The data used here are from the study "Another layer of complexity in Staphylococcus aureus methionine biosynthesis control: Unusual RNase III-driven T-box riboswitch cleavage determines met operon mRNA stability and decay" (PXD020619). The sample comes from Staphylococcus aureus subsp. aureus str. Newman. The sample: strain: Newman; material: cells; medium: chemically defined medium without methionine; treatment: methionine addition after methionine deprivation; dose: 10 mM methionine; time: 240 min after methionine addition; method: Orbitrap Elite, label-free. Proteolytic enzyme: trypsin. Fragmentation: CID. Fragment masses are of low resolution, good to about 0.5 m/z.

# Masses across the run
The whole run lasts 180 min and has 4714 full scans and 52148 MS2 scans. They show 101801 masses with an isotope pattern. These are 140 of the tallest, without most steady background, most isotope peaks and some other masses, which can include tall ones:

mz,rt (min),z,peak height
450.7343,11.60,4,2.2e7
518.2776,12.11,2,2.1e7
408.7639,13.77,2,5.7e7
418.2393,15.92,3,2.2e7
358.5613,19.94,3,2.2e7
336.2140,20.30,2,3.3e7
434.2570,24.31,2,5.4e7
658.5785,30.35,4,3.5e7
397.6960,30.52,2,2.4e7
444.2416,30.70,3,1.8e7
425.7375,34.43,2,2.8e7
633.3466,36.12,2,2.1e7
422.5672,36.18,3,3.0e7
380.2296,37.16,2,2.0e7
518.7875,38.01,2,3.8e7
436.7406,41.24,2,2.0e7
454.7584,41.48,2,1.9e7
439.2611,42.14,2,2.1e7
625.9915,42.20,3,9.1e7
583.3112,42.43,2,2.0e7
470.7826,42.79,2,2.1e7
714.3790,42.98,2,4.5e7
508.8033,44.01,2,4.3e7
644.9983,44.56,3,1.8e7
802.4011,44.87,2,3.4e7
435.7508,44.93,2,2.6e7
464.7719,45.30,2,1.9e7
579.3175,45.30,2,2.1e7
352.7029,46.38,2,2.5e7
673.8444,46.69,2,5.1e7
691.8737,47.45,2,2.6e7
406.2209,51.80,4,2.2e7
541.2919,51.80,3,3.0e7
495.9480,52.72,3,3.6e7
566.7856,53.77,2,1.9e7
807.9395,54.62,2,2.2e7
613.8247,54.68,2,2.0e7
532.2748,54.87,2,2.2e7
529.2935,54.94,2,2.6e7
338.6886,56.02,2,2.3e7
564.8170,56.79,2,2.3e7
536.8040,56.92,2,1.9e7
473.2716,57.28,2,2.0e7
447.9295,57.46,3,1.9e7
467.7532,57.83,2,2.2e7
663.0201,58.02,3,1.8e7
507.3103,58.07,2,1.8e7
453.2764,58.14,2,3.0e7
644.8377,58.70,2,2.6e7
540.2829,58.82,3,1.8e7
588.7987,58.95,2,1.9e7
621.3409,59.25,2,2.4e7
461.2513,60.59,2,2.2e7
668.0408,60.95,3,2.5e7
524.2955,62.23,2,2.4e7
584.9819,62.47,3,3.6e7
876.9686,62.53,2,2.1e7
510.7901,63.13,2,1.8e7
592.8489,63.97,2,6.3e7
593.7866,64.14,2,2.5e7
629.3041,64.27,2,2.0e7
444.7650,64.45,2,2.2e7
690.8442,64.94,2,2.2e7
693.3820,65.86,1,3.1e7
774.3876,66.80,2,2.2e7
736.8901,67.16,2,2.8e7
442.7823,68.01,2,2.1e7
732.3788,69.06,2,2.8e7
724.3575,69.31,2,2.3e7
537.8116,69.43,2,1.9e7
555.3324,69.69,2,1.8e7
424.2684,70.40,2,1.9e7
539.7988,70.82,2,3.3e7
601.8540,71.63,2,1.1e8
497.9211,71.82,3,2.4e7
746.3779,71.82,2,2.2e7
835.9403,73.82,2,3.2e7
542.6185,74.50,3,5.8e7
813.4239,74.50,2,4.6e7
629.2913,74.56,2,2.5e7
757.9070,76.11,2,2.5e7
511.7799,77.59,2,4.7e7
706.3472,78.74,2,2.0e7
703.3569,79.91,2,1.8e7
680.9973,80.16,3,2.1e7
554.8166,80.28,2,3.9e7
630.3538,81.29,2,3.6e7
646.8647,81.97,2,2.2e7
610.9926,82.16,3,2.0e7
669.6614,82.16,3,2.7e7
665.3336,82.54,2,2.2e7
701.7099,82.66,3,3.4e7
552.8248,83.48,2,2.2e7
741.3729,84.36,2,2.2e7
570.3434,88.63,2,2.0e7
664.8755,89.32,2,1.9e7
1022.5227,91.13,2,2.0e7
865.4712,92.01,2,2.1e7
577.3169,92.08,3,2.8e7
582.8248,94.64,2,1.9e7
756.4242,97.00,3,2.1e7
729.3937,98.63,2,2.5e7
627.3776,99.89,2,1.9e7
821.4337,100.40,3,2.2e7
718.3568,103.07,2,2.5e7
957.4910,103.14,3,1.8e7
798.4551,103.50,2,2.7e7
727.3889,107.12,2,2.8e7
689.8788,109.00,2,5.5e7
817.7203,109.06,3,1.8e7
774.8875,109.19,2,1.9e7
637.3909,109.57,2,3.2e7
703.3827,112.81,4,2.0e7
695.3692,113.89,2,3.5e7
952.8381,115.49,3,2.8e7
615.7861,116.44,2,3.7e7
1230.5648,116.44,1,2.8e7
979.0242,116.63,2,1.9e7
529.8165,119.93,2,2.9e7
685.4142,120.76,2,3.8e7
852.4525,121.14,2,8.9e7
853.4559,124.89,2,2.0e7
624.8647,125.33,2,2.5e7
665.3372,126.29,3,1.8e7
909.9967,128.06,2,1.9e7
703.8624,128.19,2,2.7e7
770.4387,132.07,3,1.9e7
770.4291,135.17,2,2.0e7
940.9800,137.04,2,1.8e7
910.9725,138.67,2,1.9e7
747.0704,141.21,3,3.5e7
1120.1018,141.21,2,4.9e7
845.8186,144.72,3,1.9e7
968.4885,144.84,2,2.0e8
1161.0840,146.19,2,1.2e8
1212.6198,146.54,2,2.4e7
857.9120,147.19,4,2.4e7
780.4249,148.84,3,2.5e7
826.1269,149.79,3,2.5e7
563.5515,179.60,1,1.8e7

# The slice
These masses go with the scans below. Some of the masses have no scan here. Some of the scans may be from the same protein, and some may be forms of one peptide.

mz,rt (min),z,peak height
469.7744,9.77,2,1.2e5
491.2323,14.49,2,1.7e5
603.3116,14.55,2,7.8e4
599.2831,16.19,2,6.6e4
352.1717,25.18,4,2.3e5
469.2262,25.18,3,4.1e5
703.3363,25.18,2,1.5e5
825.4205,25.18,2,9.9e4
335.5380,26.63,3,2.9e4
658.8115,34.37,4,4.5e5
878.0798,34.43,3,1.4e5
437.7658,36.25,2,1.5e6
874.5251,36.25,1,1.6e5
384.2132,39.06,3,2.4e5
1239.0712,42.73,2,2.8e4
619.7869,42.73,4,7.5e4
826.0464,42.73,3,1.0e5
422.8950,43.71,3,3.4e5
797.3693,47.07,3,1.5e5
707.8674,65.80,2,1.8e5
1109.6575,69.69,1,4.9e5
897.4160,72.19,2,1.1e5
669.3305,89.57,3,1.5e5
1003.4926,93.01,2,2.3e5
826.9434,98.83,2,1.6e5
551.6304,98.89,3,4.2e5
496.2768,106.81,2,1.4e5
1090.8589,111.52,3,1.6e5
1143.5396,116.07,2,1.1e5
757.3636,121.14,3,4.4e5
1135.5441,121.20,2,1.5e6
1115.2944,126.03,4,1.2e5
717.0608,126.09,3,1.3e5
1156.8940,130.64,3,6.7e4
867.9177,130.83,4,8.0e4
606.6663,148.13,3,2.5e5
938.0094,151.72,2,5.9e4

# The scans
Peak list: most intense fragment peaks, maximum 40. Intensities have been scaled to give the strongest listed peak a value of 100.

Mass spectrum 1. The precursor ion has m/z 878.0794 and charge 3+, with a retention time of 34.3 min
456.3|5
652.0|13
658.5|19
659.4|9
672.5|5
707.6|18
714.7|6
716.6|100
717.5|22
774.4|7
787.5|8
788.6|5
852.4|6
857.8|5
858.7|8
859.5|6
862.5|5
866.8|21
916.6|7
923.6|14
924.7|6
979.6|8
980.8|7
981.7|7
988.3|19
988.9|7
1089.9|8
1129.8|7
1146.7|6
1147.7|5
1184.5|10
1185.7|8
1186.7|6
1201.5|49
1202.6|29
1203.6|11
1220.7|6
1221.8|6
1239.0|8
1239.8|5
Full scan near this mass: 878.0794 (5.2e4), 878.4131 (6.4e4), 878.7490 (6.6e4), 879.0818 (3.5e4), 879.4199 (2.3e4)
Annotated peaks: 652.0 y11 2+, 658.5 y6, 659.4 y6 M+1, 672.5 b6, 707.6 y12-H2O 2+, 716.6 y12 2+, 787.5 y7, 788.6 y7 M+1, 858.7 b14 2+, 916.6 y8, 923.6 b15 2+, 988.3 b16 2+, 1146.7 y10, 1147.7 y10 M+1, 1184.5 b10-NH3, 1185.7 b10-NH3 M+1, 1201.5 b10, 1202.6 b10 M+1, 1220.7 b21-H2O 2+
Sequence: RAVESEYNHDERTEEEPSVLSR (prob. 0.99)
From: Uncharacterized protein (NWMN_0969, A0A0H3KFQ4)

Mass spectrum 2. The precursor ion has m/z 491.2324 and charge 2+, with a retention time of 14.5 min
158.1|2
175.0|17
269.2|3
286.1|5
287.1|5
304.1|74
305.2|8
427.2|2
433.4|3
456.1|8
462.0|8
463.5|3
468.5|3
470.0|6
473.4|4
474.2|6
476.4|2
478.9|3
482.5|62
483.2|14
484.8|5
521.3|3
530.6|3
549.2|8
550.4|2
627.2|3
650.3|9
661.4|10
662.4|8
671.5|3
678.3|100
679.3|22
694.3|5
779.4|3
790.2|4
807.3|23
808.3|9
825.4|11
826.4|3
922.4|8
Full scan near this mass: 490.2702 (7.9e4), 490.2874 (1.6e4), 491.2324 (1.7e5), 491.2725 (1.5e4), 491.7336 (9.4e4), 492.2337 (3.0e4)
Annotated peaks: 158.1 y1-NH3, 175.0 y1, 286.1 y2-H2O, 304.1 y2, 482.5 prec-H2O 2+, 483.2 prec-NH3 2+, 521.3 a4, 549.2 b4, 550.4 b4 M+1, 650.3 a5, 661.4 b5-NH3, 678.3 b5, 679.3 b5 M+1, 694.3 y5, 790.2 b6-NH3, 807.3 b6, 825.4 y6, 826.4 y6 M+1
Sequence: RMNFEER (prob. 0.99)
From: Uncharacterized protein (NWMN_0969, A0A0H3KFQ4)

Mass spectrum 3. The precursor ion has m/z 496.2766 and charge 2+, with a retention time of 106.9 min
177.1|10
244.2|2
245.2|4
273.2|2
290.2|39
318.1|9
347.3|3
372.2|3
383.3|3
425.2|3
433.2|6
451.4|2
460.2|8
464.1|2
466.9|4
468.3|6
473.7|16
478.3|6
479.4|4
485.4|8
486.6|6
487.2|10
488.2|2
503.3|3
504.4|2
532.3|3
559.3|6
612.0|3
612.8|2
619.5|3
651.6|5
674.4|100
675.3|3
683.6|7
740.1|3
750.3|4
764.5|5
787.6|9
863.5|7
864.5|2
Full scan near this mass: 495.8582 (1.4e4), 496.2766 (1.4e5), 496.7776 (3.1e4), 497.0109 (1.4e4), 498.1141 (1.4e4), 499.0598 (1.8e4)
Annotated peaks: 177.1 a1, 290.2 a2, 318.1 b2, 347.3 y3, 433.2 b3, 460.2 y4, 487.2 prec-H2O 2+, 532.3 b4, 559.3 y5, 674.4 y6, 675.3 y6 M+1, 787.6 y7
Sequence: (+57.02)-FIDVLAEK (prob. 0.85) or other (prob. 0.15)
From: Adenylosuccinate lyase (purB, Q99SX9)

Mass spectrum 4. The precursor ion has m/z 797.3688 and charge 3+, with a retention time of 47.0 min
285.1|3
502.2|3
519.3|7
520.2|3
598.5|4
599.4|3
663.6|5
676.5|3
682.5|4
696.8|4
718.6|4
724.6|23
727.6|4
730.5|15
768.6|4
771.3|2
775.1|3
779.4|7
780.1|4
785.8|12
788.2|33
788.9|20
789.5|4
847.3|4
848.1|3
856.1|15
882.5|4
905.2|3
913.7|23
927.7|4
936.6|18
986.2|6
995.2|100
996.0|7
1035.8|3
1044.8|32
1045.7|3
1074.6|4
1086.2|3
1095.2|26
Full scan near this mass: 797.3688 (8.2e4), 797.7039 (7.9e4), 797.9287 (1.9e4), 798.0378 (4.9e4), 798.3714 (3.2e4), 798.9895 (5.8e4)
Annotated peaks: 285.1 b3-H2O, 502.2 y4-NH3, 519.3 y4, 520.2 y4 M+1, 724.6 b12-H2O 2+ or y17-H2O 3+, 727.6 y11 2+, 730.5 y17 3+, 779.4 y6-H2O, 788.2 b13-H2O 2+, 856.1 y13 2+, 913.7 y14 2+, 936.6 b15 2+, 995.2 y15 2+, 1044.8 y16 2+, 1095.2 y17 2+
Sequence: SNTVYDQEQERDKYDQFPK (prob. 0.99)
From: Uncharacterized protein (NWMN_0969, A0A0H3KFQ4)

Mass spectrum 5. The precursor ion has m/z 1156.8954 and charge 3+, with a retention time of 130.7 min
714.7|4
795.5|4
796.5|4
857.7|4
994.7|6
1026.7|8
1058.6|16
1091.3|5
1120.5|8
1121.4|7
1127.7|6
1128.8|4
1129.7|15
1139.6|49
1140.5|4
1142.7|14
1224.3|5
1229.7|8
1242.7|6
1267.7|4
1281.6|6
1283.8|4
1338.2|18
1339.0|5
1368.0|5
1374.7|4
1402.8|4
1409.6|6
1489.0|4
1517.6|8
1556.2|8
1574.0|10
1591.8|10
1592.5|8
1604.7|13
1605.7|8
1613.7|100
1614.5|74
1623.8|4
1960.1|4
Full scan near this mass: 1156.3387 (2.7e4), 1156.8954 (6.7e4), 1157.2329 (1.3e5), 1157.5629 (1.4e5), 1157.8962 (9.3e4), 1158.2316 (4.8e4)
Annotated peaks: 795.5 y6, 857.7 b7, 1120.5 y19 2+, 1229.7 b10, 1281.6 y10, 1409.6 y11, 1604.7 b27-H2O 2+ or b27-NH3 2+, 1613.7 b27 2+, 1623.8 y13
Sequence: TPFRELIEQDESITSVLTKEELDEC(+57.02)FDPK (prob. 0.90)
From: Adenylosuccinate lyase (purB, Q99SX9)

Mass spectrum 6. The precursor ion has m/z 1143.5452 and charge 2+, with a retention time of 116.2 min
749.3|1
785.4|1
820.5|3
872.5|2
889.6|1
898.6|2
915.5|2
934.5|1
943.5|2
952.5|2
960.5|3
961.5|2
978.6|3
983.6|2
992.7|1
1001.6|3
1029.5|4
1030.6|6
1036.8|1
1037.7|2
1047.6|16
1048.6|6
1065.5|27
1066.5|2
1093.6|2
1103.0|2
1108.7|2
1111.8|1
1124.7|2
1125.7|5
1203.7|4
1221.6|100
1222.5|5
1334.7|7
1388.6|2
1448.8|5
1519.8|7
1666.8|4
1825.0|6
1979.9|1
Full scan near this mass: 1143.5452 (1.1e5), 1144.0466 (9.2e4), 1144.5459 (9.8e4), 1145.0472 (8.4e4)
Annotated peaks: 785.4 y6, 820.5 b9-H2O, 898.6 y7, 952.5 b10, 1047.6 b11-H2O, 1065.5 b11, 1066.5 b11 M+1, 1124.7 y9, 1203.7 y10-H2O, 1221.6 y10, 1222.5 y10 M+1, 1334.7 y11, 1448.8 y12, 1519.8 y13, 1666.8 y14, 1825.0 y16
Sequence: M(+15.99)SGAVGTFANIPPEIESYVC(+57.02)K (prob. 0.99)
From: Adenylosuccinate lyase (purB, Q99SX9)

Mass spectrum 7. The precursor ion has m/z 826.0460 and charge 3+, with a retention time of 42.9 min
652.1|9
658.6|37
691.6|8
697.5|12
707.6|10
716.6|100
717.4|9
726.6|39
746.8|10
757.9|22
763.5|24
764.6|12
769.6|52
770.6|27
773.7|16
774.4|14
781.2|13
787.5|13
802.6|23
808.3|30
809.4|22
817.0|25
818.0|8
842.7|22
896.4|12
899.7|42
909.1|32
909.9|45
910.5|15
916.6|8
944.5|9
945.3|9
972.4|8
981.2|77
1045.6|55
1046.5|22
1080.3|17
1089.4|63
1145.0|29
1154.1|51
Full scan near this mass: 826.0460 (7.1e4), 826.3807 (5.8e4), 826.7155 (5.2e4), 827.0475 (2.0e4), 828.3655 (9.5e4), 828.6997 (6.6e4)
Compared with scan 1, this peptide measures about 156.10 Da lighter. Recurring here: scan 1's y6, y7, y8 and y11 2+. Shifted by that mass, divided by the ion's charge: scan 1's b14 2+ to 781.2 (b13 2+ here), b16 2+ to 909.9 (b15 2+ here).
Annotated peaks: 652.1 y11 2+, 658.6 y6, 707.6 b12-H2O 2+ or y12-H2O 2+, 716.6 y12 2+ or b12 2+, 726.6 y18 3+, 769.6 y19 3+ or y7-H2O, 781.2 b13 2+, 787.5 y7, 842.7 y14 2+, 899.7 y15 2+, 909.9 b15 2+, 916.6 y8, 981.2 y16 2+, 1089.4 y18 2+
Sequence: AVESEYNHDERTEEEPSVLSR (prob. 0.99)
From: Uncharacterized protein (NWMN_0969, A0A0H3KFQ4)

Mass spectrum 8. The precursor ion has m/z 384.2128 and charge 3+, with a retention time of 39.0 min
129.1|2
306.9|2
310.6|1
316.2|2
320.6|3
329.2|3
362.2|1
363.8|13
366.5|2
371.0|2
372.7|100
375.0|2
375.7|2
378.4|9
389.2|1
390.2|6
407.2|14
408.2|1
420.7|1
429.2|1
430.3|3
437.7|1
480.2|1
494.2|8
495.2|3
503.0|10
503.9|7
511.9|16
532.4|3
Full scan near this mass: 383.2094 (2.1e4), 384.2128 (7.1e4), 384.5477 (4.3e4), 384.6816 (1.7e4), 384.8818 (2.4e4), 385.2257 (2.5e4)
Annotated peaks: 129.1 y1-H2O, 329.2 b5 2+, 363.8 y6-H2O 2+, 372.7 y6 2+, 378.4 prec-H2O 3+, 390.2 b3-NH3, 407.2 b3, 408.2 b3 M+1, 430.3 y7 2+, 503.0 b8 2+ or y8-H2O 2+, 511.9 y8 2+
Sequence: KYDIHTVFK (prob. 0.99)
From: Uncharacterized protein (NWMN_0191, A0A0H3K6H8)

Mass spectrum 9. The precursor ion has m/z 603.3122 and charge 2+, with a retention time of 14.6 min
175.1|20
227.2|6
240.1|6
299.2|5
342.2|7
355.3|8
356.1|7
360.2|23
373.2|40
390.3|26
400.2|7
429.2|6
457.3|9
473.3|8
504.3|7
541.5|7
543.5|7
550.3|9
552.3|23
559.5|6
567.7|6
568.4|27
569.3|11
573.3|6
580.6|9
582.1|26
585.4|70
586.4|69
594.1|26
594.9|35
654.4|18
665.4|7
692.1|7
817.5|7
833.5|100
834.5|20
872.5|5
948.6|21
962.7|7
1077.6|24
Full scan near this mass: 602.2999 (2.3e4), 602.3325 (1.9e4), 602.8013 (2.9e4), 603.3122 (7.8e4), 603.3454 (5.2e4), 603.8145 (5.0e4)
Annotated peaks: 240.1 b2-H2O, 355.3 b3-H2O, 373.2 b3, 473.3 b8 2+, 541.5 b5, 552.3 y4, 594.1 prec-H2O 2+, 654.4 b6, 665.4 y5, 817.5 b7, 833.5 y7, 834.5 y7 M+1, 948.6 y8, 1077.6 y9
Sequence: KEDPAIYQNK (prob. 0.99)
From: Amino acid permease family protein (NWMN_2500, A0A0H3KAL1)

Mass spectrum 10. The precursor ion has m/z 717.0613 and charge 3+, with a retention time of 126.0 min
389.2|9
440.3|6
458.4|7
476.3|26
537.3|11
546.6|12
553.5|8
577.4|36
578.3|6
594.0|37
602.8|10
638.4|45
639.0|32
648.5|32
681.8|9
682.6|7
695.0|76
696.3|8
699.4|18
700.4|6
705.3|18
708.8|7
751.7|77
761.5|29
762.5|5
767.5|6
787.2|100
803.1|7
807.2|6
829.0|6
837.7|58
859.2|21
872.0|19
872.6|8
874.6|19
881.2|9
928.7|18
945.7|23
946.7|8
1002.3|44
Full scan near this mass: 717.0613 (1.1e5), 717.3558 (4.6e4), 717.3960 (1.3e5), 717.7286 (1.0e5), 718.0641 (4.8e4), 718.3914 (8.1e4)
Annotated peaks: 389.2 y3, 458.4 y4-H2O, 476.3 y4, 537.3 b9-H2O 2+, 546.6 b9 2+, 577.4 y5, 578.3 y5 M+1, 594.0 b10-H2O 2+, 602.8 b10 2+, 638.4 b11 2+, 648.5 y6, 695.0 b12 2+, 751.7 b13 2+, 761.5 y7, 762.5 y7 M+1, 787.2 b14 2+, 837.7 b15 2+, 872.0 b16-H2O 2+, 874.6 y8, 881.2 b16 2+, 928.7 b17-H2O 2+, 945.7 y9, 946.7 y9 M+1, 1002.3 b18 2+
Sequence: DRHAYYIATLALIATSLEK (prob. 0.99)
From: Adenylosuccinate lyase (purB, Q99SX9)

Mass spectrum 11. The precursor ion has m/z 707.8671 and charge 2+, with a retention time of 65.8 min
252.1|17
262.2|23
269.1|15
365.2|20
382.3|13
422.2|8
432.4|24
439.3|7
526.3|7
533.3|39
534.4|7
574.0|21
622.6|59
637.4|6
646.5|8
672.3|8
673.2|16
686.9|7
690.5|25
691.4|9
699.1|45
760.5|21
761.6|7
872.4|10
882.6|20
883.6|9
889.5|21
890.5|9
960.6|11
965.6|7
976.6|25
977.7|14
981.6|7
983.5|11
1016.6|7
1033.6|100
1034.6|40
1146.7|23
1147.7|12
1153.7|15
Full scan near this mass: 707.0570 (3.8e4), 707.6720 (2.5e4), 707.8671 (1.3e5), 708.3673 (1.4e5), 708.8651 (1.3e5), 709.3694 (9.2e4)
Annotated peaks: 252.1 b2-NH3, 262.2 y2, 269.1 b2, 365.2 b3-NH3, 382.3 b3, 422.2 b4-NH3, 432.4 y4, 439.3 b4, 526.3 b5, 533.3 y5, 534.4 y5 M+1, 574.0 y11 2+, 622.6 y12 2+, 637.4 b6-H2O, 646.5 y6, 699.1 prec-H2O 2+, 760.5 y7, 761.6 y7 M+1, 872.4 y8-NH3, 882.6 b8, 883.6 b8 M+1, 889.5 y8, 890.5 y8 M+1, 965.6 b9-H2O, 976.6 y9, 977.7 y9 M+1, 983.5 b9, 1016.6 y10-NH3, 1033.6 y10, 1034.6 y10 M+1, 1146.7 y11, 1147.7 y11 M+1, 1153.7 b11
Sequence: (+57.02)-NPIGSENITGISR (prob. 0.80) or other (prob. 0.20)
From: Adenylosuccinate lyase (purB, Q99SX9), if the peptide is right

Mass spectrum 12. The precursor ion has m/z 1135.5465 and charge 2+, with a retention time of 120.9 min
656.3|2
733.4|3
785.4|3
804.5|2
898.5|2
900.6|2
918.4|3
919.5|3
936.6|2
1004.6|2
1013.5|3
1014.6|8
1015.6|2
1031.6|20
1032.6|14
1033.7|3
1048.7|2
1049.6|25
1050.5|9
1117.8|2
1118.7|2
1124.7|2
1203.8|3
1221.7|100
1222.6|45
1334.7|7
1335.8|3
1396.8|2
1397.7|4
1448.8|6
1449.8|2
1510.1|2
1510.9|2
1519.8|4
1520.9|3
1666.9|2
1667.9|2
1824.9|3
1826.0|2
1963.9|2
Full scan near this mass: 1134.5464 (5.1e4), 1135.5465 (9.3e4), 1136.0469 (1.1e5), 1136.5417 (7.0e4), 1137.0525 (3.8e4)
Compared with scan 6, the neutral mass is about 16.00 Da lighter. The peaks in common include that scan's y7, y9, y10, y11, y12, y13, y14 and y16. Moved by the same mass: scan 6's b10 to 936.6, b11 to 1049.6.
Annotated peaks: 656.3 y5, 733.4 b8-H2O, 785.4 y6, 804.5 b9-H2O, 898.5 y7, 918.4 b10-H2O, 936.6 b10, 1031.6 b11-H2O, 1049.6 b11, 1050.5 b11 M+1, 1124.7 y9, 1203.8 y10-H2O, 1221.7 y10, 1222.6 y10 M+1, 1334.7 y11, 1335.8 y11 M+1, 1448.8 y12, 1449.8 y12 M+1, 1519.8 y13, 1520.9 y13 M+1, 1666.9 y14, 1667.9 y14 M+1, 1824.9 y16, 1826.0 y16 M+1, 1963.9 b19
Sequence: MSGAVGTFANIPPEIESYVC(+57.02)K (prob. 0.99)
From: Adenylosuccinate lyase (purB, Q99SX9)

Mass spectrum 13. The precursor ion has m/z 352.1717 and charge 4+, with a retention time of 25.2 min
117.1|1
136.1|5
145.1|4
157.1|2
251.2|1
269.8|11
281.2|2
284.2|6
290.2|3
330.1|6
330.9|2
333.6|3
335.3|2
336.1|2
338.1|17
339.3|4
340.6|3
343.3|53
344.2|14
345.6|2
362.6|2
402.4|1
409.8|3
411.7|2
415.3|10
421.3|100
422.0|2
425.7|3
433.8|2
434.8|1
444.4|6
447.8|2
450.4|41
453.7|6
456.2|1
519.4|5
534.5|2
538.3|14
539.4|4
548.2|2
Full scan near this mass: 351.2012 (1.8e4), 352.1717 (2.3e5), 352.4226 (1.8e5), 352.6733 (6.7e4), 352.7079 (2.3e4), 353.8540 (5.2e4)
Annotated peaks: 136.1 immonium Y, 145.1 b2, 269.8 y4 2+, 421.3 y11 3+, 450.4 y12 3+, 534.5 y9 2+, 538.3 y4, 539.4 y4 M+1
Sequence: GSGHGTAHYPFFK (prob. 0.95)
From: Uncharacterized protein (NWMN_0191, A0A0H3K6H8)

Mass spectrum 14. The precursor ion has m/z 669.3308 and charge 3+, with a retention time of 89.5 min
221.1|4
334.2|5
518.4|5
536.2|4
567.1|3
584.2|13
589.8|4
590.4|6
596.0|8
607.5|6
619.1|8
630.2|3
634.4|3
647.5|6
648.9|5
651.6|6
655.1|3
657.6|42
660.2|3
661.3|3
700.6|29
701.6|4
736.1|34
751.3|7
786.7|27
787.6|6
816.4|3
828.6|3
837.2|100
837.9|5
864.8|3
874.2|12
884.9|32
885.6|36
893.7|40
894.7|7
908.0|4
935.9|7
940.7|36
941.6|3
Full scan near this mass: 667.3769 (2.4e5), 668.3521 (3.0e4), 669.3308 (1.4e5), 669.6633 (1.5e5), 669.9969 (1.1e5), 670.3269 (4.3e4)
Annotated peaks: 221.1 b2, 334.2 b3, 518.4 b5-H2O, 607.5 b6, 619.1 y9 2+, 700.6 y10 2+, 736.1 y11 2+, 786.7 y12 2+, 837.2 y13 2+, 893.7 y14 2+
Sequence: GYITTAYENVPLWH(+57.02)ER (prob. 0.30) or GYITTAYENVPLWHE(+57.02)R (prob. 0.05) or other (prob. 0.65)
These differ only in where the modification sits.
From: Adenylosuccinate lyase (purB, Q99SX9), if the peptide is right

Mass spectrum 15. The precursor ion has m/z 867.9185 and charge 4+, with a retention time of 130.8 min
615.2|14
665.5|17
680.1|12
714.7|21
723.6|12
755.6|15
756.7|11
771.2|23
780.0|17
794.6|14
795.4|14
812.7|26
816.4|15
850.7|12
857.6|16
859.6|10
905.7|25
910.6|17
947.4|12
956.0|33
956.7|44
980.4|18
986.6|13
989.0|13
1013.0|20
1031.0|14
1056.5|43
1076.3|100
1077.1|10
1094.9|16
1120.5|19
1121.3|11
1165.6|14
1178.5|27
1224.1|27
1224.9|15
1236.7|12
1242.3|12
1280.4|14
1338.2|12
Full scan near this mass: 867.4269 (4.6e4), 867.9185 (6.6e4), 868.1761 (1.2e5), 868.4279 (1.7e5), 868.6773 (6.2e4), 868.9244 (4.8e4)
The same neutral mass as scan 5, in a different charge state and at about the same time. Recurring here: that scan's b7, y6 and y19 2+.
Annotated peaks: 680.1 b11 2+, 723.6 b12 2+, 780.0 b13 2+ or y20-H2O 3+, 795.4 y6, 812.7 y13 2+, 816.4 b21 3+, 857.6 b7, 905.7 y15 2+, 910.6 y7, 956.0 y16 2+, 980.4 b17 2+, 986.6 b8, 1013.0 y17 2+, 1031.0 b18 2+, 1056.5 y18 2+, 1076.3 b27 3+, 1094.9 b19 2+, 1120.5 y19 2+, 1178.5 y20 2+, 1224.1 b21 2+, 1242.3 y21 2+, 1280.4 b22 2+
Sequence: TPFRELIEQDESITSVLTKEELDEC(+57.02)FDPK (prob. 0.90)
From: Adenylosuccinate lyase (purB, Q99SX9)

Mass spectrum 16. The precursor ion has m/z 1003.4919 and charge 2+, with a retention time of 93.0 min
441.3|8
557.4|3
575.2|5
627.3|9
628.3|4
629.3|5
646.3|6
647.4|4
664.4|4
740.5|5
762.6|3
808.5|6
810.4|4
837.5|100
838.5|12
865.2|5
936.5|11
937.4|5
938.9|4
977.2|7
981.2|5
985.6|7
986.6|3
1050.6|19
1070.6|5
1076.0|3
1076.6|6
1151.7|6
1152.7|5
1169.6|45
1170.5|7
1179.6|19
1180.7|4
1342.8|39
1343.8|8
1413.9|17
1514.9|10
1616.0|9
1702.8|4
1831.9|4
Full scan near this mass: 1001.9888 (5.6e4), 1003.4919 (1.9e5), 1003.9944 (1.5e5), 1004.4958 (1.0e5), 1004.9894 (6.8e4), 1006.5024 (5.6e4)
Annotated peaks: 441.3 y3, 575.2 b5-H2O, 627.3 y4, 628.3 y4 M+1, 646.3 b6-H2O, 664.4 b6, 740.5 y5, 808.5 y13 2+, 810.4 b7-NH3, 837.5 y6, 838.5 y6 M+1, 865.2 y14 2+, 936.5 y7, 937.4 y7 M+1, 1050.6 y8, 1070.6 b9, 1151.7 b10-H2O, 1169.6 b10, 1170.5 b10 M+1, 1179.6 y9, 1180.7 y9 M+1, 1342.8 y10, 1343.8 y10 M+1, 1413.9 y11, 1514.9 y12, 1616.0 y13, 1702.8 b14, 1831.9 b15
Sequence: (+57.02)-GYITTAYENVPLWHER (prob. 0.65) or other (prob. 0.35)
From: Adenylosuccinate lyase (purB, Q99SX9), if the peptide is right

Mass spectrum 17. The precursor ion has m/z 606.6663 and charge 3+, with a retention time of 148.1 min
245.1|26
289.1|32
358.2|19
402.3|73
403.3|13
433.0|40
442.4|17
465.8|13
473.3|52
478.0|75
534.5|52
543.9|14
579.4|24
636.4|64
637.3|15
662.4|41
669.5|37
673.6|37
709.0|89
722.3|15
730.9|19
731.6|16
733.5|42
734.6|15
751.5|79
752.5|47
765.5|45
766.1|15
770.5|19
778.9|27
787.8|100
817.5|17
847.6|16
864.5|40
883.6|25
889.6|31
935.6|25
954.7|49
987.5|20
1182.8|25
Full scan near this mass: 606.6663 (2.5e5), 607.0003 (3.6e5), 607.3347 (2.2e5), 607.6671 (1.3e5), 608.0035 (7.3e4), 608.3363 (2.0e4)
Annotated peaks: 245.1 b2, 289.1 y2, 358.2 b3, 402.3 y3, 403.3 y3 M+1, 433.0 y7 2+, 442.4 b8 2+, 473.3 y4, 478.0 b9 2+, 534.5 b10 2+, 636.4 y5, 637.3 y5 M+1, 669.5 b6, 673.6 b12 2+, 709.0 b13 2+, 730.9 y13 2+, 751.5 y6, 752.5 y6 M+1, 765.5 b14 2+, 770.5 b7, 787.8 y14 2+, 864.5 y7, 883.6 b8, 935.6 y8, 954.7 b9, 1182.8 b11
Sequence: IMLPDVTIALDYALNR (prob. 0.99)
From: Adenylosuccinate lyase (purB, Q99SX9)

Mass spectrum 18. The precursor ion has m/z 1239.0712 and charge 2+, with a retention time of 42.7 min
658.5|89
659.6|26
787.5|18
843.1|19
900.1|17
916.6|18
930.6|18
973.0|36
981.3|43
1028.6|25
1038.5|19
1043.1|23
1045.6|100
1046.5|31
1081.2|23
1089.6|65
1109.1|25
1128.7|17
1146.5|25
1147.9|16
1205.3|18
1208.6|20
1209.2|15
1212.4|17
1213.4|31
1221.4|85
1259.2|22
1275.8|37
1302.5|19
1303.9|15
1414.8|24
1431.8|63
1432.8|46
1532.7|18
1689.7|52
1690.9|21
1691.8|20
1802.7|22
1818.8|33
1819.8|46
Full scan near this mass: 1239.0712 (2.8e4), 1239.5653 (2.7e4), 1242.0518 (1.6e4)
Annotated peaks: 658.5 y6, 659.6 y6 M+1, 787.5 y7, 900.1 y15 2+, 916.6 y8, 1028.6 y9-NH3 or b9-H2O, 1045.6 y9, 1089.6 y18 2+, 1128.7 y10-H2O, 1414.8 y12-NH3, 1431.8 y12, 1802.7 b15-NH3, 1819.8 b15
Sequence: AVESEYN(+0.98)HDERTEEEPSVLSR (prob. 0.50) or AVESEYNHDERTEEEPSVLSR selected as M+1 (prob. 0.40)
The 1 Da shift has two readings: isotope or deamidation.
From: Uncharacterized protein (NWMN_0969, A0A0H3KFQ4)

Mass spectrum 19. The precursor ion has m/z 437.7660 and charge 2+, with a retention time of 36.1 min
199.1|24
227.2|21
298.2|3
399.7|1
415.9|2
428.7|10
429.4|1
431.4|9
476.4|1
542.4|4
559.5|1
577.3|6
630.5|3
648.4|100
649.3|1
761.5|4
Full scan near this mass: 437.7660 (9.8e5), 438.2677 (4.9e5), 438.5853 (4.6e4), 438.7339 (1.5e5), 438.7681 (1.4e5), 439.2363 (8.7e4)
Against scan 10, the neutral mass is about 1274.64 Da lighter. Shared peaks include scan 10's y5, y6 and y7.
Annotated peaks: 199.1 a2, 227.2 b2, 298.2 b3, 428.7 prec-H2O 2+, 577.3 y5, 630.5 y6-H2O, 648.4 y6, 649.3 y6 M+1, 761.5 y7
Sequence: LIATSLEK (prob. 0.99)
From: Adenylosuccinate lyase (purB, Q99SX9)

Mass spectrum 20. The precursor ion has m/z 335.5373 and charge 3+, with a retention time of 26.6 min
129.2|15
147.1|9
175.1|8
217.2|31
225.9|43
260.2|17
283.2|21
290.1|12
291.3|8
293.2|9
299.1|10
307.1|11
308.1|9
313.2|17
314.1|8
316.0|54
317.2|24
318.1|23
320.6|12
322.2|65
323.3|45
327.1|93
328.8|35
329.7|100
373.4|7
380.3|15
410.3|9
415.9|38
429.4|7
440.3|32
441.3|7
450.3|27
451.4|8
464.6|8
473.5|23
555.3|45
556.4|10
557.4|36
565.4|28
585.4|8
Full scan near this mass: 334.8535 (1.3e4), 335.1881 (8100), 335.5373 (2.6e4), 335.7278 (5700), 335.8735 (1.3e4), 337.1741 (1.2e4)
Annotated peaks: 129.2 a1, 175.1 y1, 225.9 y3 2+, 283.2 y4 2+, 322.2 y2, 329.7 prec-H2O 3+, 415.9 b7 2+, 440.3 b4, 441.3 b4 M+1, 450.3 y3, 451.4 y3 M+1, 555.3 b5, 556.4 b5 M+1, 565.4 y4
Sequence: RGIIDKFR (prob. 0.98)
From: Uncharacterized protein (NWMN_0191, A0A0H3K6H8)

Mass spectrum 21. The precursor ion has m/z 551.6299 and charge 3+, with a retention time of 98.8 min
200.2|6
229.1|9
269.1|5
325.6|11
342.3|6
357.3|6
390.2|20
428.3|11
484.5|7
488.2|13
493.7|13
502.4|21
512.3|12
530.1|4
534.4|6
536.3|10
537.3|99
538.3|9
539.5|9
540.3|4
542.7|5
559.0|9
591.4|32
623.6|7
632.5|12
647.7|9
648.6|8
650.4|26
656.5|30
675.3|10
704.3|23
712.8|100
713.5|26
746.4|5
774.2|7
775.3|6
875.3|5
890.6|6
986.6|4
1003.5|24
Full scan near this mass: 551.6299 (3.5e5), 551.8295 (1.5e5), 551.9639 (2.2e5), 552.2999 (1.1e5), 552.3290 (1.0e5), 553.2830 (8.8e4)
Annotated peaks: 229.1 b2, 269.1 y4 2+, 325.6 y5 2+, 342.3 b3, 390.2 y3, 484.5 y8 2+, 502.4 b9 2+, 537.3 y4, 538.3 y4 M+1, 559.0 b10 2+, 632.5 b11 2+, 650.4 y5, 656.5 y11 2+, 704.3 y12-NH3 2+ or y12-H2O 2+, 712.8 y12 2+, 746.4 y6-NH3, 890.6 b8, 986.6 b9-NH3, 1003.5 b9
Sequence: NNIDKTFGLIFSQR (prob. 0.99)
From: Adenylosuccinate lyase (purB, Q99SX9)

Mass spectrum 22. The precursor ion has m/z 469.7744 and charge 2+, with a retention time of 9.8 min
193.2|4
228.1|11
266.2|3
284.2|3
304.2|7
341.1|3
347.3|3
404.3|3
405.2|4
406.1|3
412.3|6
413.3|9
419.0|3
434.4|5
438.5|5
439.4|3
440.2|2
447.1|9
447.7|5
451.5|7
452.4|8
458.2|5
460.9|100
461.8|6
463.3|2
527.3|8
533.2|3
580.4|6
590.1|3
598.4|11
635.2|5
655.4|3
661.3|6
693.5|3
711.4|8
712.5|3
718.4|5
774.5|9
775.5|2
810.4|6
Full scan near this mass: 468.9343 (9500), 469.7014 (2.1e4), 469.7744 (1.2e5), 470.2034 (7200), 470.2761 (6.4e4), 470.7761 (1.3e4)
Annotated peaks: 228.1 b2, 266.2 y2-H2O, 284.2 y2, 413.3 y7 2+, 460.9 prec-H2O 2+, 527.3 y4 or b5, 580.4 y5-H2O, 598.4 y5, 655.4 b6, 693.5 y6-H2O, 711.4 y6, 712.5 y6 M+1, 774.5 b7-H2O
Sequence: LNIADKHK (prob. 0.99)
From: Uncharacterized protein (NWMN_0191, A0A0H3K6H8)

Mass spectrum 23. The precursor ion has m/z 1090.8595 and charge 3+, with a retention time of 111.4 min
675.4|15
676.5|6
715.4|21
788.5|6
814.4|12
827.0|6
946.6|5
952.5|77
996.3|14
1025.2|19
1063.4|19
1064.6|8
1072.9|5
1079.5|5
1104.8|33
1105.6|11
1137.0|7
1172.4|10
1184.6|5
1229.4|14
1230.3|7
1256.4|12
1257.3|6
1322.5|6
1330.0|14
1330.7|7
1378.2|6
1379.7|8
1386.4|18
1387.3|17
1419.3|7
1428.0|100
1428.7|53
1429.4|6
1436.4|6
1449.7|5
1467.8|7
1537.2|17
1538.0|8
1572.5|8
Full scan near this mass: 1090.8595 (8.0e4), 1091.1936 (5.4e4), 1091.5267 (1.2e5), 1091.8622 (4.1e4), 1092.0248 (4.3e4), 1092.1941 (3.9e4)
Annotated peaks: 1063.4 b10, 1104.8 y18 2+, 1256.4 y21 2+, 1330.0 y22 2+, 1386.4 y23 2+
Sequence: KGNTVLFTSDSRPTMSGNFEYIYNEMLR (prob. 0.60) or other (prob. 0.40)
From: Uncharacterized protein (NWMN_0191, A0A0H3K6H8), if the peptide is right

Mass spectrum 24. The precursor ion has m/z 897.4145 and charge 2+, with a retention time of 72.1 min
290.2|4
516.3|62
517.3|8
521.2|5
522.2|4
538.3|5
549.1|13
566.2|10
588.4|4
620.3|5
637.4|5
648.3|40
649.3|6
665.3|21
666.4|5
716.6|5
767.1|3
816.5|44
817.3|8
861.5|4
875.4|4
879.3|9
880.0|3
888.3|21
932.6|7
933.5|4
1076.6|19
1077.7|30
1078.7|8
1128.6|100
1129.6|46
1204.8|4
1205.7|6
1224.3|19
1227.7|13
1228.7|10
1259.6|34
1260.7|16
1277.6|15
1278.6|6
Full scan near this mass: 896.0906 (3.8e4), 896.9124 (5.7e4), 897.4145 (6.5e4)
Annotated peaks: no assignments
Sequence: no reliable match

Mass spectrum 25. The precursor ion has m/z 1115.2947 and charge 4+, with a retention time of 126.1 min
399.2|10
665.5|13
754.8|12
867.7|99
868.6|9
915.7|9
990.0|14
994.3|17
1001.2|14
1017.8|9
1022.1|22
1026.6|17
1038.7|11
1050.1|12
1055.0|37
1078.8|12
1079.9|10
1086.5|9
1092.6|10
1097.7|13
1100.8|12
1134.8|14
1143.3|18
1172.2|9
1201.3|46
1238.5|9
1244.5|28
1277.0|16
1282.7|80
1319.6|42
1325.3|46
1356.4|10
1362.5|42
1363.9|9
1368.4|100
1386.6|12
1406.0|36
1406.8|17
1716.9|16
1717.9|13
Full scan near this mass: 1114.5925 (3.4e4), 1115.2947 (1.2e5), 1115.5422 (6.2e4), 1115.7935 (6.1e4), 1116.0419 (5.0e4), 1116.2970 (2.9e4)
Annotated peaks: 665.5 y5, 754.8 y12 2+, 867.7 y14 2+, 1001.2 y24 3+, 1038.7 y25 3+, 1078.8 y17 2+ or b19-NH3 2+, 1100.8 y27 3+, 1143.3 y18 2+ or b20-NH3 2+, 1172.2 y29 3+, 1282.7 y32 3+, 1325.3 y33 3+, 1362.5 b23 2+, 1368.4 y34 3+, 1386.6 y22 2+, 1406.0 y35 3+, 1716.9 y14-NH3 or b29-H2O 2+
Sequence: ELIEQDESITSVLTKEELDEC(+57.02)FDPKHHLNQVDTIFER selected as M+1 (prob. 0.60) or ELIEQDESITSVLTKEELDEC(+57.02)FDPKHHLN(+0.98)QVDTIFER (prob. 0.15) or ELIEQDESITSVLTKEELDEC(+57.02)FDPKHHLNQ(+0.98)VDTIFER (prob. 0.05) or other (prob. 0.20)
From: Adenylosuccinate lyase (purB, Q99SX9)

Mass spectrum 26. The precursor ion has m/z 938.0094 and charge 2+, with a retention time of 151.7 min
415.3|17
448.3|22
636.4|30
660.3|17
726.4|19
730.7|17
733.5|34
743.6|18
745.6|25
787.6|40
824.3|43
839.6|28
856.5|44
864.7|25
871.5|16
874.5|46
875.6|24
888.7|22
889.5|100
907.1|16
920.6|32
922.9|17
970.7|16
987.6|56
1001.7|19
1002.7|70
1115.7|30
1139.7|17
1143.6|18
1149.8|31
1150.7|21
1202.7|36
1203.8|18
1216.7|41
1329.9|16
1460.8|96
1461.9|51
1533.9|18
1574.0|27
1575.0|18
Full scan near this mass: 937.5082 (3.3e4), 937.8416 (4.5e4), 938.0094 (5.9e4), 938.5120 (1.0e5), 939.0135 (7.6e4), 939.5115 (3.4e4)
Annotated peaks: no assignments
Sequence: unknown

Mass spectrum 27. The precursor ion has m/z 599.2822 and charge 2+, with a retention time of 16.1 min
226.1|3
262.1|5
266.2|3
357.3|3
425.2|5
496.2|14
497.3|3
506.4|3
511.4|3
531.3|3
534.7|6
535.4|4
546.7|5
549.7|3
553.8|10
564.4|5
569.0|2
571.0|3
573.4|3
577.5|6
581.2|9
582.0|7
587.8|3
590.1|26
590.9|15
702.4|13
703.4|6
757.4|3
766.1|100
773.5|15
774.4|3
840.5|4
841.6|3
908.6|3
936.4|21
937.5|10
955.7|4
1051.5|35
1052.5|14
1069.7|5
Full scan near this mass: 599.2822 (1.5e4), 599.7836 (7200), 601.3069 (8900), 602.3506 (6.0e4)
Annotated peaks: 262.1 y2, 425.2 y3, 496.2 y4, 497.3 y4 M+1, 571.0 y9 2+, 573.4 b5, 590.1 prec-H2O 2+, 702.4 b6, 703.4 b6 M+1, 773.5 b7, 774.4 b7 M+1, 936.4 b8, 937.5 b8 M+1, 1051.5 b9, 1052.5 b9 M+1
Sequence: GMVREEAYDK (prob. 0.99)
From: Adenylosuccinate lyase (purB, Q99SX9)

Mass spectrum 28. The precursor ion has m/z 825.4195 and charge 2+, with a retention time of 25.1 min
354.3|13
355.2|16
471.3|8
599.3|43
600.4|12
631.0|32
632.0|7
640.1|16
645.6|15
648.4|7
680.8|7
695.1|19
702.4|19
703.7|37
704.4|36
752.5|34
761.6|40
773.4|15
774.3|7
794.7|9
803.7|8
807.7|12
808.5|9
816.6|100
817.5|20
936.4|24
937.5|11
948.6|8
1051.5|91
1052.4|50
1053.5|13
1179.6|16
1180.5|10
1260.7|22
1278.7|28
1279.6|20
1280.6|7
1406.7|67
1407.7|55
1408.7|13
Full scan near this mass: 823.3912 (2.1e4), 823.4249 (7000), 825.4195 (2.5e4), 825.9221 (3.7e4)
Against scan 27, the neutral mass is about 452.27 Da heavier. The peaks in common include scan 27's b6, b7, b8 and b9. Moved by the same mass: scan 27's y4 to 948.6 (y8 here).
Annotated peaks: 354.3 y3-H2O, 355.2 y3-NH3, 471.3 y4, 599.3 y5, 600.4 y5 M+1, 640.1 b11 2+, 702.4 b6, 752.5 b13 2+, 773.4 b7, 774.3 b7 M+1, 816.6 prec-H2O 2+, 936.4 b8, 937.5 b8 M+1, 948.6 y8, 1051.5 b9, 1052.4 b9 M+1, 1179.6 b10, 1180.5 b10 M+1, 1260.7 b11-H2O, 1278.7 b11, 1279.6 b11 M+1, 1406.7 b12, 1407.7 b12 M+1
Sequence: GMVREEAYDKVQPK (prob. 0.99)
From: Adenylosuccinate lyase (purB, Q99SX9)

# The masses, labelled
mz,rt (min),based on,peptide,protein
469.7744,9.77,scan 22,LNIADKHK,Uncharacterized protein (A0A0H3K6H8)
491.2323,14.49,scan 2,RMNFEER,Uncharacterized protein (A0A0H3KFQ4)
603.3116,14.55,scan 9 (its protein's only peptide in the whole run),KEDPAIYQNK,Amino acid permease family protein (A0A0H3KAL1) (rests on one peptide)
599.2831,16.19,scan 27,GMVREEAYDK,purB
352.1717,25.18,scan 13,GSGHGTAHYPFFK,Uncharacterized protein (A0A0H3K6H8)
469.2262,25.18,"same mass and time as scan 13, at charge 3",GSGHGTAHYPFFK,Uncharacterized protein (A0A0H3K6H8)
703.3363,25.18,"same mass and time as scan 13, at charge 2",GSGHGTAHYPFFK,Uncharacterized protein (A0A0H3K6H8)
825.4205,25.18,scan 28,GMVREEAYDKVQPK,purB
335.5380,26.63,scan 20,RGIIDKFR,Uncharacterized protein (A0A0H3K6H8)
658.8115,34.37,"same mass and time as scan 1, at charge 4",RAVESEYNHDERTEEEPSVLSR,Uncharacterized protein (A0A0H3KFQ4)
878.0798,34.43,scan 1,RAVESEYNHDERTEEEPSVLSR,Uncharacterized protein (A0A0H3KFQ4)
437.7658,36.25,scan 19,LIATSLEK,purB
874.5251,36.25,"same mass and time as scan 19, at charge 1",LIATSLEK,purB
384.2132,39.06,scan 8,KYDIHTVFK,Uncharacterized protein (A0A0H3K6H8)
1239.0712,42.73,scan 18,AVESEYN(+0.98)HDERTEEEPSVLSR (uncertain),Uncharacterized protein (A0A0H3KFQ4)
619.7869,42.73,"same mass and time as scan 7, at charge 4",AVESEYNHDERTEEEPSVLSR,Uncharacterized protein (A0A0H3KFQ4)
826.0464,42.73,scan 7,AVESEYNHDERTEEEPSVLSR,Uncharacterized protein (A0A0H3KFQ4)
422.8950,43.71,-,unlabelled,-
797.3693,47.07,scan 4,SNTVYDQEQERDKYDQFPK,Uncharacterized protein (A0A0H3KFQ4)
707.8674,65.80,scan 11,(+57.02)-NPIGSENITGISR (uncertain),"purB, if the peptide is right"
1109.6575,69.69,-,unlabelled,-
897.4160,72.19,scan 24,unlabelled,-
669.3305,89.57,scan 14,GYITTAYENVPLWH(+57.02)ER (only a guess),"purB, if the peptide is right"
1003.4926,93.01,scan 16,(+57.02)-GYITTAYENVPLWHER (uncertain),"purB, if the peptide is right"
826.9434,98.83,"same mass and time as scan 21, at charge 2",NNIDKTFGLIFSQR,purB
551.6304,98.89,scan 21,NNIDKTFGLIFSQR,purB
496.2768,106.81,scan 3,(+57.02)-FIDVLAEK,purB
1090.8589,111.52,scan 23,KGNTVLFTSDSRPTMSGNFEYIYNEMLR (uncertain),"Uncharacterized protein (A0A0H3K6H8), if the peptide is right"
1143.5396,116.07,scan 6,M(+15.99)SGAVGTFANIPPEIESYVC(+57.02)K,purB
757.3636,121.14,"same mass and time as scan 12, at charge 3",MSGAVGTFANIPPEIESYVC(+57.02)K,purB
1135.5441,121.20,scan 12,MSGAVGTFANIPPEIESYVC(+57.02)K,purB
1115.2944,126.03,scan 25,ELIEQDESITSVLTKEELDEC(+57.02)FDPKHHLNQVDTIFER selected as M+1 (modification uncertain),purB
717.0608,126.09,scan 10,DRHAYYIATLALIATSLEK,purB
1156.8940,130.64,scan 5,TPFRELIEQDESITSVLTKEELDEC(+57.02)FDPK,purB
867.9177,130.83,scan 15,TPFRELIEQDESITSVLTKEELDEC(+57.02)FDPK,purB
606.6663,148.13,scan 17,IMLPDVTIALDYALNR,purB
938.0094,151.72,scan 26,unlabelled,-

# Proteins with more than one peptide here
- Scans 1, 2, 4, 7 and 18: 4 peptides of Uncharacterized protein (NWMN_0969, A0A0H3KFQ4). These scans cover residues 198-238 and 309-315 of its 339 residues.
- Scans 3, 5, 6, 10, 12, 15, 17, 19, 21, 25, 27 and 28: 10 peptides of Adenylosuccinate lyase (purB, Q99SX9). These scans cover residues 120-127, 180-200, 217-235, 311-326, 343-356, 365-378 and 387-427 of its 431 residues. Scans 11, 14 and 16 may belong here too.
- Scans 8, 13, 20 and 22: 4 peptides of Uncharacterized protein (NWMN_0191, A0A0H3K6H8). These scans cover residues 242-250, 257-264, 399-411 and 440-447 of its 562 residues. Scan 23 may belong here too.